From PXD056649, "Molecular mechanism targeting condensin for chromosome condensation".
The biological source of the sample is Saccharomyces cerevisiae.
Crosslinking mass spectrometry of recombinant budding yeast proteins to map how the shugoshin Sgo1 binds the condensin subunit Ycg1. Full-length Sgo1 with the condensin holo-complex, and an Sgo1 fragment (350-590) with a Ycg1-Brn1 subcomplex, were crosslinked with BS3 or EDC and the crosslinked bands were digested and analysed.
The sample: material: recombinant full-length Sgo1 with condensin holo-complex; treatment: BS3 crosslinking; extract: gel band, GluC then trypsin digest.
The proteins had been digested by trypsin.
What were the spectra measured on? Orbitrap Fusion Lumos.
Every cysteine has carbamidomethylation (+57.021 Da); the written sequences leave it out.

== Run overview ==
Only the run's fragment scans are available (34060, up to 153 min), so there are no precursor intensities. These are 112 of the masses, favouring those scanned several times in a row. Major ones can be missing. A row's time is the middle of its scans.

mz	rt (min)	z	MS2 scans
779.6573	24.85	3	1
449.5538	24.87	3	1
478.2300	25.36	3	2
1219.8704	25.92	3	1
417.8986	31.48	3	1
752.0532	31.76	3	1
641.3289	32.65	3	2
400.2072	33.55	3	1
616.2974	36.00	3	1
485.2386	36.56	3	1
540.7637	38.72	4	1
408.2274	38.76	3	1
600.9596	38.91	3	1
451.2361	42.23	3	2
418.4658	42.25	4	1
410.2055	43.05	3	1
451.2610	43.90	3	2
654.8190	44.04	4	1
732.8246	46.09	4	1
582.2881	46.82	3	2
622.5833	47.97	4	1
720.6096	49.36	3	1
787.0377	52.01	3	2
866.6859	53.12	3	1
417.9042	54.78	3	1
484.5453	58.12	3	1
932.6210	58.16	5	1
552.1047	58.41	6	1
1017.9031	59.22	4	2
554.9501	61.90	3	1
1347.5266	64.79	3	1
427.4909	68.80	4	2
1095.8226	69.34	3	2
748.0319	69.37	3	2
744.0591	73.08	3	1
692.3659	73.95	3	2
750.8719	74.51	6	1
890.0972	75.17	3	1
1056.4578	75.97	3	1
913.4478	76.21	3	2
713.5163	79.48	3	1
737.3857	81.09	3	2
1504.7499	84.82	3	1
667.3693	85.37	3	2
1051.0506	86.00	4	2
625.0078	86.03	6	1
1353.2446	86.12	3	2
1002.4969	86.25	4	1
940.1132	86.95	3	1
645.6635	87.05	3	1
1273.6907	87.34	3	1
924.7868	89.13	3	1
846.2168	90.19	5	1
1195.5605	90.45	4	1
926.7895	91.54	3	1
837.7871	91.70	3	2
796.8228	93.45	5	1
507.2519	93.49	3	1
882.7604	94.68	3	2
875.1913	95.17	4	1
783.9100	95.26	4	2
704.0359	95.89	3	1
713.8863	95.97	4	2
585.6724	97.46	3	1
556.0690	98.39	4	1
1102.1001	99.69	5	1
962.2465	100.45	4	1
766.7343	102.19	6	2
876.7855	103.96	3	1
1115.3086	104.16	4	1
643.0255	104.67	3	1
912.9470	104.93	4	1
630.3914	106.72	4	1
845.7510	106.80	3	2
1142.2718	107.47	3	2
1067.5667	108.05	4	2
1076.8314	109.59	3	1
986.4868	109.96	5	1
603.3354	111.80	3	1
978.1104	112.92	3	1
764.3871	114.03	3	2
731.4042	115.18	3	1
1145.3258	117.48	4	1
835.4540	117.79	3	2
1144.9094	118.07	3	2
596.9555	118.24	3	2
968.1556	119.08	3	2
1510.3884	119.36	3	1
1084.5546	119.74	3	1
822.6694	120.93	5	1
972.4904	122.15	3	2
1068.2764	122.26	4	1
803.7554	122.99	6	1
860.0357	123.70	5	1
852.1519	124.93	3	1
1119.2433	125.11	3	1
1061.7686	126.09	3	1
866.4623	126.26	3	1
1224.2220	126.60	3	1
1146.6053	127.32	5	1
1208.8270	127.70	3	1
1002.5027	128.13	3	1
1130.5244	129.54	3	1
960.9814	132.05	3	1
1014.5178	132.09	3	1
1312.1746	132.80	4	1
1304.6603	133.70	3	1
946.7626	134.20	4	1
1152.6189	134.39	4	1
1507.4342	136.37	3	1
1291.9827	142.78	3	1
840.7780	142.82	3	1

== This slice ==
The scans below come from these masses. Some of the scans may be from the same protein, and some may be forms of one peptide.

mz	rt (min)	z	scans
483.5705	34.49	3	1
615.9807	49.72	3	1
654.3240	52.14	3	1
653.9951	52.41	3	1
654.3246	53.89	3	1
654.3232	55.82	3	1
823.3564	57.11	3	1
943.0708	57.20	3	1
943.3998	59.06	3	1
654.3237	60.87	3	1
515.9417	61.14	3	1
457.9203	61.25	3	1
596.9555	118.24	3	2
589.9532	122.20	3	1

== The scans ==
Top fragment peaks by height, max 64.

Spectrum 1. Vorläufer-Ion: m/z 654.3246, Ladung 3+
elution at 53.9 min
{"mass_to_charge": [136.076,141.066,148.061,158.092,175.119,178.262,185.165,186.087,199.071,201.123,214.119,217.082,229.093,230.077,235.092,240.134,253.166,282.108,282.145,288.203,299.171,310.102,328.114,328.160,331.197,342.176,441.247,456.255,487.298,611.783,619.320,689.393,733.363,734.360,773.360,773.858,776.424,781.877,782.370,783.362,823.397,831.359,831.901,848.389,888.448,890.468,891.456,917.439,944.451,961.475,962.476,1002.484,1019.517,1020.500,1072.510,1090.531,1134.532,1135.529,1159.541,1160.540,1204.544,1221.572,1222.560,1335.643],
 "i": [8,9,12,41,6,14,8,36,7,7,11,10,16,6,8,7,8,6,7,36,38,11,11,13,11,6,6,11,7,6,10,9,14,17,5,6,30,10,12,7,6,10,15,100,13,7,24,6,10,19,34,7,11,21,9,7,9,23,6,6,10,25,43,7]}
Identified fragments: 331.20 (y3), 487.30 (y4), 689.39 (y6), 776.42 (y7), 891.46 (y8), 1020.50 (y9), 1135.53 (y10), 1222.56 (y11), 611.78 (y11++), 1335.64 (y12), 782.37 (y14++), 831.90 (y15++), 888.45 (y16++), 186.09 (b2), 299.17 (b3), 1002.48 (y9-H2O), 1204.54 (y11-H2O), 773.36 (y14-H2O++), 773.86 (y14-NH3++), 823.40 (y15-NH3++), 282.15 (b3-NH3), 158.09 (a2), 201.12 (int(LS)), 214.12 (int(VN)), 229.09 (int(NN)), 328.16 (int(VNN)), 342.18 (int(NNL)), 441.25 (int(IVNN)), 456.26 (int(TTRP))
Leading candidate: NAIVNNLSDEN(deam)STTRPSK, very high
Protein: Shugoshin (SGO1, Q08490)

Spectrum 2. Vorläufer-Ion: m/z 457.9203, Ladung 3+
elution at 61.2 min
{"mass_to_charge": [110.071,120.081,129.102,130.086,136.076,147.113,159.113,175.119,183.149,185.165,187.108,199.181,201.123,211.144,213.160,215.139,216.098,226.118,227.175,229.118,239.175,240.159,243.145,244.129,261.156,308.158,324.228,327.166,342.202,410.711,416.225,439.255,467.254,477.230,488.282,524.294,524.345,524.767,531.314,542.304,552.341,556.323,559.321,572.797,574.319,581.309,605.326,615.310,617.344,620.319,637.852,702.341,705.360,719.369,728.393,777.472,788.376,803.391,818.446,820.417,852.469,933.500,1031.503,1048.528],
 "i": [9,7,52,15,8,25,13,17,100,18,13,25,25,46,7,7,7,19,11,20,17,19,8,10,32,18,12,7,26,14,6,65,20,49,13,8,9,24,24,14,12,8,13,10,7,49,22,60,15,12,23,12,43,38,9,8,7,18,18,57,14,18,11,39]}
Identified fragments: 147.11 (y1), 261.16 (y2), 477.23 (y4), 605.33 (y5), 719.37 (y6), 820.42 (y7), 410.71 (y7++), 933.50 (y8), 467.25 (y8++), 1048.53 (y9), 524.77 (y9++), 581.31 (y10++), 637.85 (y11++), 211.14 (b2), 324.23 (b3), 439.26 (b4), 552.34 (b5), 129.10 (y1-H2O), 130.09 (y1-NH3), 243.15 (y2-H2O), 244.13 (y2-NH3), 702.34 (y6-NH3), 803.39 (y7-NH3), 1031.50 (y9-NH3), 572.80 (y10-NH3++), 183.15 (a2), 524.35 (a5), 199.18 (int(LL-CO)), 201.12 (int(LD-CO)), 215.14 (int(IT)), 216.10 (int(TN)), 227.18 (int(LL)), 229.12 (int(LD)), 342.20 (int(LLD))
Leading candidate: PLLDITNKSENK, very high
Protein: Shugoshin (SGO1, Q08490)

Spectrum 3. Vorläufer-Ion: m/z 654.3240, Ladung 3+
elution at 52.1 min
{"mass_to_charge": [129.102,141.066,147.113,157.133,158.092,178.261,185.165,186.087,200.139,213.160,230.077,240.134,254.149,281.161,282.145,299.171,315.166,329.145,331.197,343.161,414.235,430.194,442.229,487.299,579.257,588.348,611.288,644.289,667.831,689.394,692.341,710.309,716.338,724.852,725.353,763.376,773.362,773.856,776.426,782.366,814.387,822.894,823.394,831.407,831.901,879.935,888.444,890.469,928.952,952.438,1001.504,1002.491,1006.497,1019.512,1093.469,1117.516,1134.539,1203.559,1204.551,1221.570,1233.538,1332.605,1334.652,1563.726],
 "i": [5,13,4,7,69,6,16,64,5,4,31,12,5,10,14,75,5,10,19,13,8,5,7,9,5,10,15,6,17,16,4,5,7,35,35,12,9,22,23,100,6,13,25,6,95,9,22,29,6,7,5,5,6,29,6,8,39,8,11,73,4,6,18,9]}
The same precursor as scan 1, but 2 min earlier. A modification may sit on another residue here, which would move the fragments between the two sites. Recurring here: that scan's b3, y3, y4, y6, y7, y14++, y15++ and y16++.
Identified fragments: 147.11 (y1), 331.20 (y3), 487.30 (y4), 588.35 (y5), 689.39 (y6), 776.43 (y7), 890.47 (y8), 1019.51 (y9), 1134.54 (y10), 1221.57 (y11), 611.29 (y11++), 1334.65 (y12), 667.83 (y12++), 724.85 (y13++), 1563.73 (y14), 782.37 (y14++), 831.90 (y15++), 888.44 (y16++), 186.09 (b2), 299.17 (b3), 129.10 (y1-H2O), 1001.50 (y9-H2O), 1002.49 (y9-NH3), 1117.52 (y10-NH3), 1203.56 (y11-H2O), 1204.55 (y11-NH3), 716.34 (y13-NH3++), 773.36 (y14-H2O++), 773.86 (y14-NH3++), 822.89 (y15-H2O++), 823.39 (y15-NH3++), 879.94 (y16-NH3++), 281.16 (b3-H2O), 282.15 (b3-NH3), 158.09 (a2), 185.17 (int(IV-CO)), 213.16 (int(IV)), 230.08 (int(N(deam)N)), 315.17 (int(NLS)), 329.15 (int(VN(deam)N)), 343.16 (int(N(deam)NL)), 430.19 (int(N(deam)NLS)), 442.23 (int(IVN(deam)N)), 725.35 (y13++ M+1)
Leading candidate: NAIVN(deam)NLSDENSTTRPSK, high; alternatively NAIVNN(deam)LSDENSTTRPSK, very low
The fragments leave the site open.
Protein: Shugoshin (SGO1, Q08490)

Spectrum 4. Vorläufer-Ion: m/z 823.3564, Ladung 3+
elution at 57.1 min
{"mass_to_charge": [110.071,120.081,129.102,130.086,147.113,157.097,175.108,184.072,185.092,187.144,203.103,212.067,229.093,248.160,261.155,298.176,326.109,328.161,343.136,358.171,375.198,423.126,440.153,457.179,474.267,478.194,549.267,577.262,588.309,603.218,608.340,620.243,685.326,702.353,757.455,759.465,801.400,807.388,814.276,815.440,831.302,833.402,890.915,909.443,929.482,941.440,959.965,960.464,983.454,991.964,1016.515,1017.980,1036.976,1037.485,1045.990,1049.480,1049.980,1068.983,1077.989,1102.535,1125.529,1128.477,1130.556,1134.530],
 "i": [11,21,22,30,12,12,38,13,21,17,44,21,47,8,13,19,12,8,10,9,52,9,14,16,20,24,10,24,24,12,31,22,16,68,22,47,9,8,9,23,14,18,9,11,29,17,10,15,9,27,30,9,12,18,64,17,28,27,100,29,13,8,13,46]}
Identified fragments: 147.11 (y1), 261.16 (y2), 375.20 (y3), 474.27 (y4), 588.31 (y5), 702.35 (y6), 815.44 (y7), 929.48 (y8), 1016.52 (y9), 1130.56 (y10), 229.09 (b2), 343.14 (b3), 457.18 (b4), 620.24 (b5), 129.10 (y1-H2O), 130.09 (y1-NH3), 358.17 (y3-NH3), 685.33 (y6-NH3), 212.07 (b2-NH3), 326.11 (b3-NH3), 440.15 (b4-NH3), 603.22 (b5-NH3), 831.30 (b7-NH3), 328.16 (int(NNV)), 120.08 (F immonium)
Leading candidate: NNNNYNNFDNNNSNINNVNNK, very high
Protein: Shugoshin (SGO1, Q08490)

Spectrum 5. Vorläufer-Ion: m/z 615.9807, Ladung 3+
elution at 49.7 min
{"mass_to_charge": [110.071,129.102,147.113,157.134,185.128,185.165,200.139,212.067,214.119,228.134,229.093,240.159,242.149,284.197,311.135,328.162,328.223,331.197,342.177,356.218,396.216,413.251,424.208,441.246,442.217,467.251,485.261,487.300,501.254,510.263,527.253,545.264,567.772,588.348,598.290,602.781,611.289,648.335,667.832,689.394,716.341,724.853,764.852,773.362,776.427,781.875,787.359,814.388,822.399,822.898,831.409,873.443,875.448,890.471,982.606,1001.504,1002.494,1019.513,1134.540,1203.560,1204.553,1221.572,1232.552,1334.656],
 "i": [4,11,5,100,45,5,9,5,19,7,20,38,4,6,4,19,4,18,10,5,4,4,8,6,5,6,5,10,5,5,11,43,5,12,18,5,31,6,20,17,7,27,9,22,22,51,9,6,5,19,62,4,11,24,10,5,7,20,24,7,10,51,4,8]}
Compared with scan 3, this peptide measures about 115.03 Da lighter. Shared peaks include scan 3's y8, y9, y10, y11, y11++, y12, y12++ and y13++.
Identified fragments: 147.11 (y1), 331.20 (y3), 487.30 (y4), 588.35 (y5), 689.39 (y6), 776.43 (y7), 890.47 (y8), 1019.51 (y9), 510.26 (y9++), 1134.54 (y10), 567.77 (y10++), 1221.57 (y11), 611.29 (y11++), 1334.66 (y12), 667.83 (y12++), 724.85 (y13++), 781.88 (y14++), 831.41 (y15++), 185.13 (b2), 284.20 (b3), 129.10 (y1-H2O), 873.44 (y8-NH3), 1001.50 (y9-H2O), 1002.49 (y9-NH3), 501.25 (y9-H2O++), 1203.56 (y11-H2O), 1204.55 (y11-NH3), 602.78 (y11-NH3++), 716.34 (y13-NH3++), 773.36 (y14-NH3++), 822.40 (y15-H2O++), 822.90 (y15-NH3++), 157.13 (a2), 200.14 (int(NL-CO)), 214.12 (int(VN)), 228.13 (int(NL)), 229.09 (int(NN)), 328.16 (int(VNN)), 342.18 (int(NNL)), 441.25 (int(IVNN))
Leading candidate: AIVNNLSDENSTTRPSK, very high
Protein: Shugoshin (SGO1, Q08490)

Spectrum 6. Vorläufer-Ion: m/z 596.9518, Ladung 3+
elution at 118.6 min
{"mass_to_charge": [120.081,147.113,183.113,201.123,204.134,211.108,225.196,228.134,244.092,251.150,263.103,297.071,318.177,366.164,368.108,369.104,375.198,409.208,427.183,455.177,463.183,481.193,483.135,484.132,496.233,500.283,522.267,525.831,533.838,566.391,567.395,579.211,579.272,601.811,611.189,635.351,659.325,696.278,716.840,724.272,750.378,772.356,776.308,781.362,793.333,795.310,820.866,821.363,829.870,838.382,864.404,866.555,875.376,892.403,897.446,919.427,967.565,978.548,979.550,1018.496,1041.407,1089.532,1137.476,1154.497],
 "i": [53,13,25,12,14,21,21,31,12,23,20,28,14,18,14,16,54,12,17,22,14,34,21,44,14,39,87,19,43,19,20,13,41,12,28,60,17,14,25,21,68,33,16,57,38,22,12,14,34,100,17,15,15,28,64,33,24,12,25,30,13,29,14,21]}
Identified fragments: none made
Leading candidate: no confident match

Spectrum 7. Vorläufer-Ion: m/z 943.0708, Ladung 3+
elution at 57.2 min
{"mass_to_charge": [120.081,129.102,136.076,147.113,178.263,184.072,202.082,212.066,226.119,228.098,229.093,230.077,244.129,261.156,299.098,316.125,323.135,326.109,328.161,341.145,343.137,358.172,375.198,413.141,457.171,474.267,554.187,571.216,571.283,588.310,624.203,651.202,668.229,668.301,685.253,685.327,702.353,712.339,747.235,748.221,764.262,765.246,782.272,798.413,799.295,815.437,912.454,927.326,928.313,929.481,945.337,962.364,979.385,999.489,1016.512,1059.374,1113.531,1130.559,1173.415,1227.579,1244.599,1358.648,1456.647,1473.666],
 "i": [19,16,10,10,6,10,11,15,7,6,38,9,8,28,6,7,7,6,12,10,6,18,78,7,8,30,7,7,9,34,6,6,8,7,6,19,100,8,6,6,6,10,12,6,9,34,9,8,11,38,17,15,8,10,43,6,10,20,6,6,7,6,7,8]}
Relative to scan 4, the neutral mass is about 359.14 Da heavier. The peaks in common include scan 4's y3, y4, y5, y6, y7, y8, y9 and y10. Moved by the same mass: scan 4's b5 to 979.39 (b9 here).
Identified fragments: 147.11 (y1), 261.16 (y2), 375.20 (y3), 474.27 (y4), 588.31 (y5), 702.35 (y6), 815.44 (y7), 929.48 (y8), 1016.51 (y9), 1130.56 (y10), 1244.60 (y11), 1358.65 (y12), 1473.67 (y13), 979.39 (b9), 129.10 (y1-H2O), 244.13 (y2-NH3), 358.17 (y3-NH3), 571.28 (y5-NH3), 685.33 (y6-NH3), 798.41 (y7-NH3), 912.45 (y8-NH3), 999.49 (y9-NH3), 1113.53 (y10-NH3), 1227.58 (y11-NH3), 1456.65 (y13-NH3), 228.10 (b3-H2O), 457.17 (b5-NH3), 571.22 (b6-NH3), 685.25 (b7-NH3), 799.30 (b8-NH3), 962.36 (b9-NH3), 184.07 (int(SN-H2O)), 202.08 (int(SN)), 229.09 (int(NN)), 230.08 (int(DN)), 316.13 (int(SNN)), 328.16 (int(NNV)), 343.14 (int(NNN)), 120.08 (F immonium), 136.08 (Y immonium)
Leading candidate: GTSNNNNNYNNFDNNNSNINNVNNK, very high
Protein: Shugoshin (SGO1, Q08490)

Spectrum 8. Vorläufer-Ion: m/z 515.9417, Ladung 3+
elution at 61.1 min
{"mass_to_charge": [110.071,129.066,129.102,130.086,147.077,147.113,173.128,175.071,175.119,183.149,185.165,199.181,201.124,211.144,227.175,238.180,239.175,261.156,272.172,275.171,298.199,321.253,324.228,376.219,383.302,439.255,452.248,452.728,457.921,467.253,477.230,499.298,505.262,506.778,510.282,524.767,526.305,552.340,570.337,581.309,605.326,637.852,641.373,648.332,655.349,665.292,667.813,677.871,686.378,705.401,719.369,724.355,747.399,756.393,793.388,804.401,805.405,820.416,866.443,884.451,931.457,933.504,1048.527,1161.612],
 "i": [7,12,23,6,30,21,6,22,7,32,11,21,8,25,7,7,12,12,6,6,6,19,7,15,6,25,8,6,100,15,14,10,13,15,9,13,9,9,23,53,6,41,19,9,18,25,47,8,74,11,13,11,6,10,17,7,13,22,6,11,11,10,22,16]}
Against scan 2, this peptide measures about 174.06 Da heavier. Recurring here: scan 2's y6, y7, y8, y8++, y9, y9++, y10++ and y11++.
Identified fragments: 147.11 (y1), 261.16 (y2), 477.23 (y4), 605.33 (y5), 719.37 (y6), 820.42 (y7), 933.50 (y8), 467.25 (y8++), 1048.53 (y9), 524.77 (y9++), 1161.61 (y10), 581.31 (y10++), 637.85 (y11++), 686.38 (y12++), 457.92 (y12+++), 175.07 (b2), 129.10 (y1-H2O), 130.09 (y1-NH3), 677.87 (y12-NH3++), 147.08 (a2), 324.23 (int(PLL)), 439.26 (int(PLLD)), 552.34 (int(PLLDI))
Leading candidate: SSPLLDITNKSENK, very high
Protein: Shugoshin (SGO1, Q08490)

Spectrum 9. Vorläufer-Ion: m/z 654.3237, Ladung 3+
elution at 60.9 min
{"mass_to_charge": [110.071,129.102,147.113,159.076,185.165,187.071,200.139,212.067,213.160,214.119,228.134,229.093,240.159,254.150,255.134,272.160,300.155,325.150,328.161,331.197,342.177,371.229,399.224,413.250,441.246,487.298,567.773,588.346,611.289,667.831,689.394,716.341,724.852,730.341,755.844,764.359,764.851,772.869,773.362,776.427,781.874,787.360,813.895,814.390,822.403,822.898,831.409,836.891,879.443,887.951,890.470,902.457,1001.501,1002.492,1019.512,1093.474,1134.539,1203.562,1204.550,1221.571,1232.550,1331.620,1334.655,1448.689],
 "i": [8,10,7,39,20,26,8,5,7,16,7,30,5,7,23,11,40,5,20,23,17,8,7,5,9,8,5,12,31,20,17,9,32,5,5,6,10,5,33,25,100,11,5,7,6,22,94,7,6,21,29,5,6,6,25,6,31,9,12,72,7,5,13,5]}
Same precursor as scan 3, but 9 min later. A modification may sit on another residue here, which would move the fragments between the two sites. Shared peaks include scan 3's y8, y9, y10, y11, y11++, y12, y12++ and y13++.
Identified fragments: 147.11 (y1), 331.20 (y3), 487.30 (y4), 588.35 (y5), 689.39 (y6), 776.43 (y7), 890.47 (y8), 1019.51 (y9), 1134.54 (y10), 567.77 (y10++), 1221.57 (y11), 611.29 (y11++), 1334.66 (y12), 667.83 (y12++), 1448.69 (y13), 724.85 (y13++), 781.87 (y14++), 831.41 (y15++), 887.95 (y16++), 187.07 (b2), 300.16 (b3), 399.22 (b4), 129.10 (y1-H2O), 1001.50 (y9-H2O), 1002.49 (y9-NH3), 1203.56 (y11-H2O), 1204.55 (y11-NH3), 716.34 (y13-NH3++), 772.87 (y14-H2O++), 773.36 (y14-NH3++), 822.40 (y15-H2O++), 822.90 (y15-NH3++), 879.44 (y16-NH3++), 159.08 (a2), 272.16 (a3), 371.23 (a4), 185.17 (int(IV-CO)), 200.14 (int(NL-CO)), 213.16 (int(IV)), 214.12 (int(VN)), 228.13 (int(NL)), 229.09 (int(NN)), 328.16 (int(VNN)), 342.18 (int(NNL)), 441.25 (int(IVNN))
Leading candidate: N(deam)AIVNNLSDENSTTRPSK, high
Protein: Shugoshin (SGO1, Q08490)

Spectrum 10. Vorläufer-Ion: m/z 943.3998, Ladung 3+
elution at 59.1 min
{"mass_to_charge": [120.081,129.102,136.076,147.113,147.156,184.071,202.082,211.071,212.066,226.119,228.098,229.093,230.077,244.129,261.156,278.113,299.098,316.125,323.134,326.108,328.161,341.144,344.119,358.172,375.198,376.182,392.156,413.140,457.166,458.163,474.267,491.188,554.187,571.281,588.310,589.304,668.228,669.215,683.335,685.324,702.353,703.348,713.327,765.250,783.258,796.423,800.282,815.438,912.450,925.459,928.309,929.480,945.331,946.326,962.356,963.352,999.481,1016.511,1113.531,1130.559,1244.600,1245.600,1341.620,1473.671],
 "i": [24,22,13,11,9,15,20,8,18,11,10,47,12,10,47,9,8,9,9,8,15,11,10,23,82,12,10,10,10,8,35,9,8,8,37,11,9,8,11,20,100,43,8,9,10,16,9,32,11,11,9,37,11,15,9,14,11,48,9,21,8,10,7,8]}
Identified fragments: 147.11 (y1), 261.16 (y2), 375.20 (y3), 474.27 (y4), 588.31 (y5), 702.35 (y6), 815.44 (y7), 929.48 (y8), 1016.51 (y9), 1130.56 (y10), 1244.60 (y11), 1473.67 (y13), 129.10 (y1-H2O), 244.13 (y2-NH3), 358.17 (y3-NH3), 571.28 (y5-NH3), 685.32 (y6-NH3), 912.45 (y8-NH3), 999.48 (y9-NH3), 1113.53 (y10-NH3), 1341.62 (y12-NH3), 228.10 (b3-H2O), 457.17 (b5-NH3), 800.28 (b8-NH3), 962.36 (b9-H2O), 963.35 (b9-NH3), 184.07 (int(SN-H2O)), 202.08 (int(SN)), 229.09 (int(NN)), 230.08 (int(NN(deam))), 278.11 (int(NY)), 316.13 (int(SNN)), 328.16 (int(NNV)), 344.12 (int(NNN(deam))), 392.16 (int(NNY)), 458.16 (int(NNN(deam)N)), 491.19 (int(NNFD)), 120.08 (F immonium), 136.08 (Y immonium), 1245.60 (y11 M+1)
Leading candidate: GTSNNN(deam)NNYNNFDNNNSNINNVNNK, very low; alternatively GTSNNNN(deam)NYNNFDNNNSNINNVNNK, very low; alternatively GTSNN(deam)NNNYNNFDNNNSNINNVNNK, very low; alternatively GTSNNNNN(deam)YNNFDNNNSNINNVNNK, very low
The fragments leave the site open.
Protein: Shugoshin (SGO1, Q08490), if the peptide is right

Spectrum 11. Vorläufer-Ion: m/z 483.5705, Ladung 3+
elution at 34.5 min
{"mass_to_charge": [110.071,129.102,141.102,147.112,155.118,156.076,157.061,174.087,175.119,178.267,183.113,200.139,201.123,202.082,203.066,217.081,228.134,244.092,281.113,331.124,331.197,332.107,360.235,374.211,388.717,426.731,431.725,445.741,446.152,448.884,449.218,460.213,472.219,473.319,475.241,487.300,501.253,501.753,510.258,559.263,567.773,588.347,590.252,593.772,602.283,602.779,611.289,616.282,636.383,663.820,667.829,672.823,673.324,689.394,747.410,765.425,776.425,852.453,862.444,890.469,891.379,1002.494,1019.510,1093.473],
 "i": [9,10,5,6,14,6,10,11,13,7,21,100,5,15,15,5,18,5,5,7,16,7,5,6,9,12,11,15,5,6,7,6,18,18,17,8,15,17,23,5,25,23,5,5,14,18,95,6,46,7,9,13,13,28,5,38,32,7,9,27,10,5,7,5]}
Against scan 5, the neutral mass is about 397.23 Da lighter. Recurring here: scan 5's y6, y7, y8, y9, y9++, y10++, y11++ and y12++.
Identified fragments: 147.11 (y1), 331.20 (y3), 487.30 (y4), 588.35 (y5), 689.39 (y6), 776.43 (y7), 388.72 (y7++), 890.47 (y8), 445.74 (y8++), 1019.51 (y9), 510.26 (y9++), 567.77 (y10++), 611.29 (y11++), 667.83 (y12++), 228.13 (b2), 129.10 (y1-H2O), 1002.49 (y9-NH3), 501.25 (y9-H2O++), 559.26 (y10-NH3++), 602.28 (y11-H2O++), 602.78 (y11-NH3++), 200.14 (a2), 174.09 (int(NS-CO)), 183.11 (int(LS-H2O)), 201.12 (int(LS)), 202.08 (int(NS)), 203.07 (int(SD)), 244.09 (int(EN)), 331.12 (int(ENS)), 332.11 (int(SDE)), 446.15 (int(SDEN)), 501.75 (y9-H2O++ M+1)
Leading candidate: NLSDENSTTRPSK, very high
Protein: Shugoshin (SGO1, Q08490)

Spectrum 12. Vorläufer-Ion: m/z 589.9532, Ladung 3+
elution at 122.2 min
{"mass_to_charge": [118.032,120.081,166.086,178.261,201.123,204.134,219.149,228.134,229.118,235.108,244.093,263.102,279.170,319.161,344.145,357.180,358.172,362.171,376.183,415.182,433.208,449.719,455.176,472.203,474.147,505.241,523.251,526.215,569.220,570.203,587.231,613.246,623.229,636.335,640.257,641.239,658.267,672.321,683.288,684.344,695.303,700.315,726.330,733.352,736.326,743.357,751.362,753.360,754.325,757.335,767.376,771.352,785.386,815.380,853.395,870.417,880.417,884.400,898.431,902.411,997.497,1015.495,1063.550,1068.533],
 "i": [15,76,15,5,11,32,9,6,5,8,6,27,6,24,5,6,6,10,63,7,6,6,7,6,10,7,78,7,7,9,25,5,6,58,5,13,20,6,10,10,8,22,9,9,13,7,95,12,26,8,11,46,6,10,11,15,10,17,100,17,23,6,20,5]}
Identified fragments: 204.13 (y2), 319.16 (y3), 376.18 (y4), 523.25 (y5), 636.34 (y6), 751.36 (y7), 898.43 (y8), 449.72 (y8++), 997.50 (y9), 1068.53 (y10), 228.13 (b2), 357.18 (b3), 472.20 (b4), 587.23 (b5), 700.32 (b6), 771.35 (b7), 870.42 (b8), 358.17 (y4-H2O), 733.35 (y7-H2O), 880.42 (y8-H2O), 455.18 (b4-NH3), 569.22 (b5-H2O), 570.20 (b5-NH3), 683.29 (b6-NH3), 754.33 (b7-NH3), 853.40 (b8-NH3), 672.32 (a6), 743.36 (a7), 201.12 (int(DL-CO)), 229.12 (int(DL)), 235.11 (int(FD-CO)), 244.09 (int(NE)), 263.10 (int(FD)), 344.15 (int(DDL)), 362.17 (int(VFD)), 415.18 (int(DDLA)), 433.21 (int(AVFD)), 474.15 (int(NEDD)), 120.08 (F immonium)
Leading candidate: LNEDDLAVFDLFGN(deam)GK, very high
Protein: Shugoshin (SGO1, Q08490)

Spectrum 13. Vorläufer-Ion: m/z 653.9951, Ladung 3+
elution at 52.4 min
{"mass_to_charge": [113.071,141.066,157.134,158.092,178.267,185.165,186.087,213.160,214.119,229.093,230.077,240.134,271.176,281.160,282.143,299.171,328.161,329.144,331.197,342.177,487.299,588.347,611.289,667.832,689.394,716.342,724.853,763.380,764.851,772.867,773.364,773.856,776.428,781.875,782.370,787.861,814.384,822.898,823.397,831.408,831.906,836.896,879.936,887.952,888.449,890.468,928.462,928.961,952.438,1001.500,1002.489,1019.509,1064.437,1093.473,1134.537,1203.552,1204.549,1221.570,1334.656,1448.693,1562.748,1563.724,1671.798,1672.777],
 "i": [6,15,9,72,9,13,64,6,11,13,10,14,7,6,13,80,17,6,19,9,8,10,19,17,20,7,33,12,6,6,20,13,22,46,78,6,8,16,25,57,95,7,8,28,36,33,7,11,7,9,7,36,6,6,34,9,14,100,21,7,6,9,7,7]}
Against scan 9, the neutral mass is about 0.99 Da lighter. Shared peaks include scan 9's y11++, y12, y12++, y13, y13++, y14++, y15++ and y16++. Shifted by that mass: scan 9's b2 to 186.09, b3 to 299.17.
Identified fragments: 331.20 (y3), 487.30 (y4), 588.35 (y5), 689.39 (y6), 776.43 (y7), 890.47 (y8), 1019.51 (y9), 1134.54 (y10), 1221.57 (y11), 611.29 (y11++), 1334.66 (y12), 667.83 (y12++), 1448.69 (y13), 724.85 (y13++), 1562.75 (y14), 781.88 (y14++), 831.41 (y15++), 887.95 (y16++), 186.09 (b2), 299.17 (b3), 1001.50 (y9-H2O), 1002.49 (y9-NH3), 1203.55 (y11-H2O), 1204.55 (y11-NH3), 716.34 (y13-NH3++), 772.87 (y14-H2O++), 773.36 (y14-NH3++), 822.90 (y15-NH3++), 281.16 (b3-H2O), 282.14 (b3-NH3), 158.09 (a2), 271.18 (a3), 185.17 (int(IV-CO)), 213.16 (int(IV)), 214.12 (int(VN)), 229.09 (int(NN)), 328.16 (int(VNN)), 342.18 (int(NNL)), 782.37 (y14++ M+1), 823.40 (y15-NH3++ M+1), 831.91 (y15++ M+1), 888.45 (y16++ M+1)
Leading candidate: NAIVNNLSDENSTTRPSK, very high
Protein: Shugoshin (SGO1, Q08490)

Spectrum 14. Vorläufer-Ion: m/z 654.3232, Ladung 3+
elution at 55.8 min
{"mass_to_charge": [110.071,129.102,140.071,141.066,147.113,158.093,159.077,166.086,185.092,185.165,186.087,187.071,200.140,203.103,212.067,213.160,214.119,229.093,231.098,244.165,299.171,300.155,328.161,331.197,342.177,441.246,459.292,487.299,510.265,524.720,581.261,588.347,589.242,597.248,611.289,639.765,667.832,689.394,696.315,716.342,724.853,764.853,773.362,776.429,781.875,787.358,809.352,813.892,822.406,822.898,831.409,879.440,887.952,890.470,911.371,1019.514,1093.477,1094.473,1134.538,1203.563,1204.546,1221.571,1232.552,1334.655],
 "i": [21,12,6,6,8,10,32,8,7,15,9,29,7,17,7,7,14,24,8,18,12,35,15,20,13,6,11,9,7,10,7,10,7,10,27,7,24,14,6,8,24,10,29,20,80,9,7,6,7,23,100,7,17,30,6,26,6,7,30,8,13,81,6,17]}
The same precursor as scan 9, but 5 min earlier. The peaks in common include scan 9's y11, y11++, y12, y12++, y13++, y14++, y15++ and y16++.
Identified fragments: 147.11 (y1), 331.20 (y3), 487.30 (y4), 588.35 (y5), 689.39 (y6), 776.43 (y7), 890.47 (y8), 1019.51 (y9), 510.27 (y9++), 1134.54 (y10), 1221.57 (y11), 611.29 (y11++), 1334.66 (y12), 667.83 (y12++), 724.85 (y13++), 781.88 (y14++), 831.41 (y15++), 887.95 (y16++), 187.07 (b2), 300.16 (b3), 129.10 (y1-H2O), 1203.56 (y11-H2O), 1204.55 (y11-NH3), 716.34 (y13-NH3++), 773.36 (y14-NH3++), 822.41 (y15-H2O++), 822.90 (y15-NH3++), 879.44 (y16-NH3++), 159.08 (a2), 185.09 (int(PS)), 185.17 (int(IV-CO)), 203.10 (int(TT)), 213.16 (int(IV)), 214.12 (int(VN)), 229.09 (int(NN)), 328.16 (int(VNN)), 342.18 (int(NNL)), 441.25 (int(IVNN))
Leading candidate: N(deam)AIVNNLSDENSTTRPSK, high
Protein: Shugoshin (SGO1, Q08490)

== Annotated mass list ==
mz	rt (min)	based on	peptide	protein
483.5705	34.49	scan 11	NLSDENSTTRPSK	SGO1
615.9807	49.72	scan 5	AIVNNLSDENSTTRPSK	SGO1
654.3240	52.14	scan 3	NAIVN(deam)NLSDENSTTRPSK (site uncertain)	SGO1
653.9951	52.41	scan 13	NAIVNNLSDENSTTRPSK	SGO1
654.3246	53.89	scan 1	NAIVNNLSDEN(deam)STTRPSK	SGO1
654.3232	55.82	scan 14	N(deam)AIVNNLSDENSTTRPSK	SGO1
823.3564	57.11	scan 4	NNNNYNNFDNNNSNINNVNNK	SGO1
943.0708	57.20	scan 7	GTSNNNNNYNNFDNNNSNINNVNNK	SGO1
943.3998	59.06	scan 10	GTSNNN(deam)NNYNNFDNNNSNINNVNNK (only a guess)	SGO1, if the peptide is right
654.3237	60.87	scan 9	N(deam)AIVNNLSDENSTTRPSK	SGO1
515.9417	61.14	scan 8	SSPLLDITNKSENK	SGO1
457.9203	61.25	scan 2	PLLDITNKSENK	SGO1
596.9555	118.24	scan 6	no label	-
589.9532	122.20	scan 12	LNEDDLAVFDLFGN(deam)GK	SGO1

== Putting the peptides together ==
- Scans 1, 2, 3, 4, 5, 7, 8, 9, 11, 12, 13 and 14: 8 peptides of Shugoshin (SGO1, Q08490). These scans cover residues 486-499, 511-528, 532-556 and 562-577 of its 590 residues. Scan 10 may belong here too.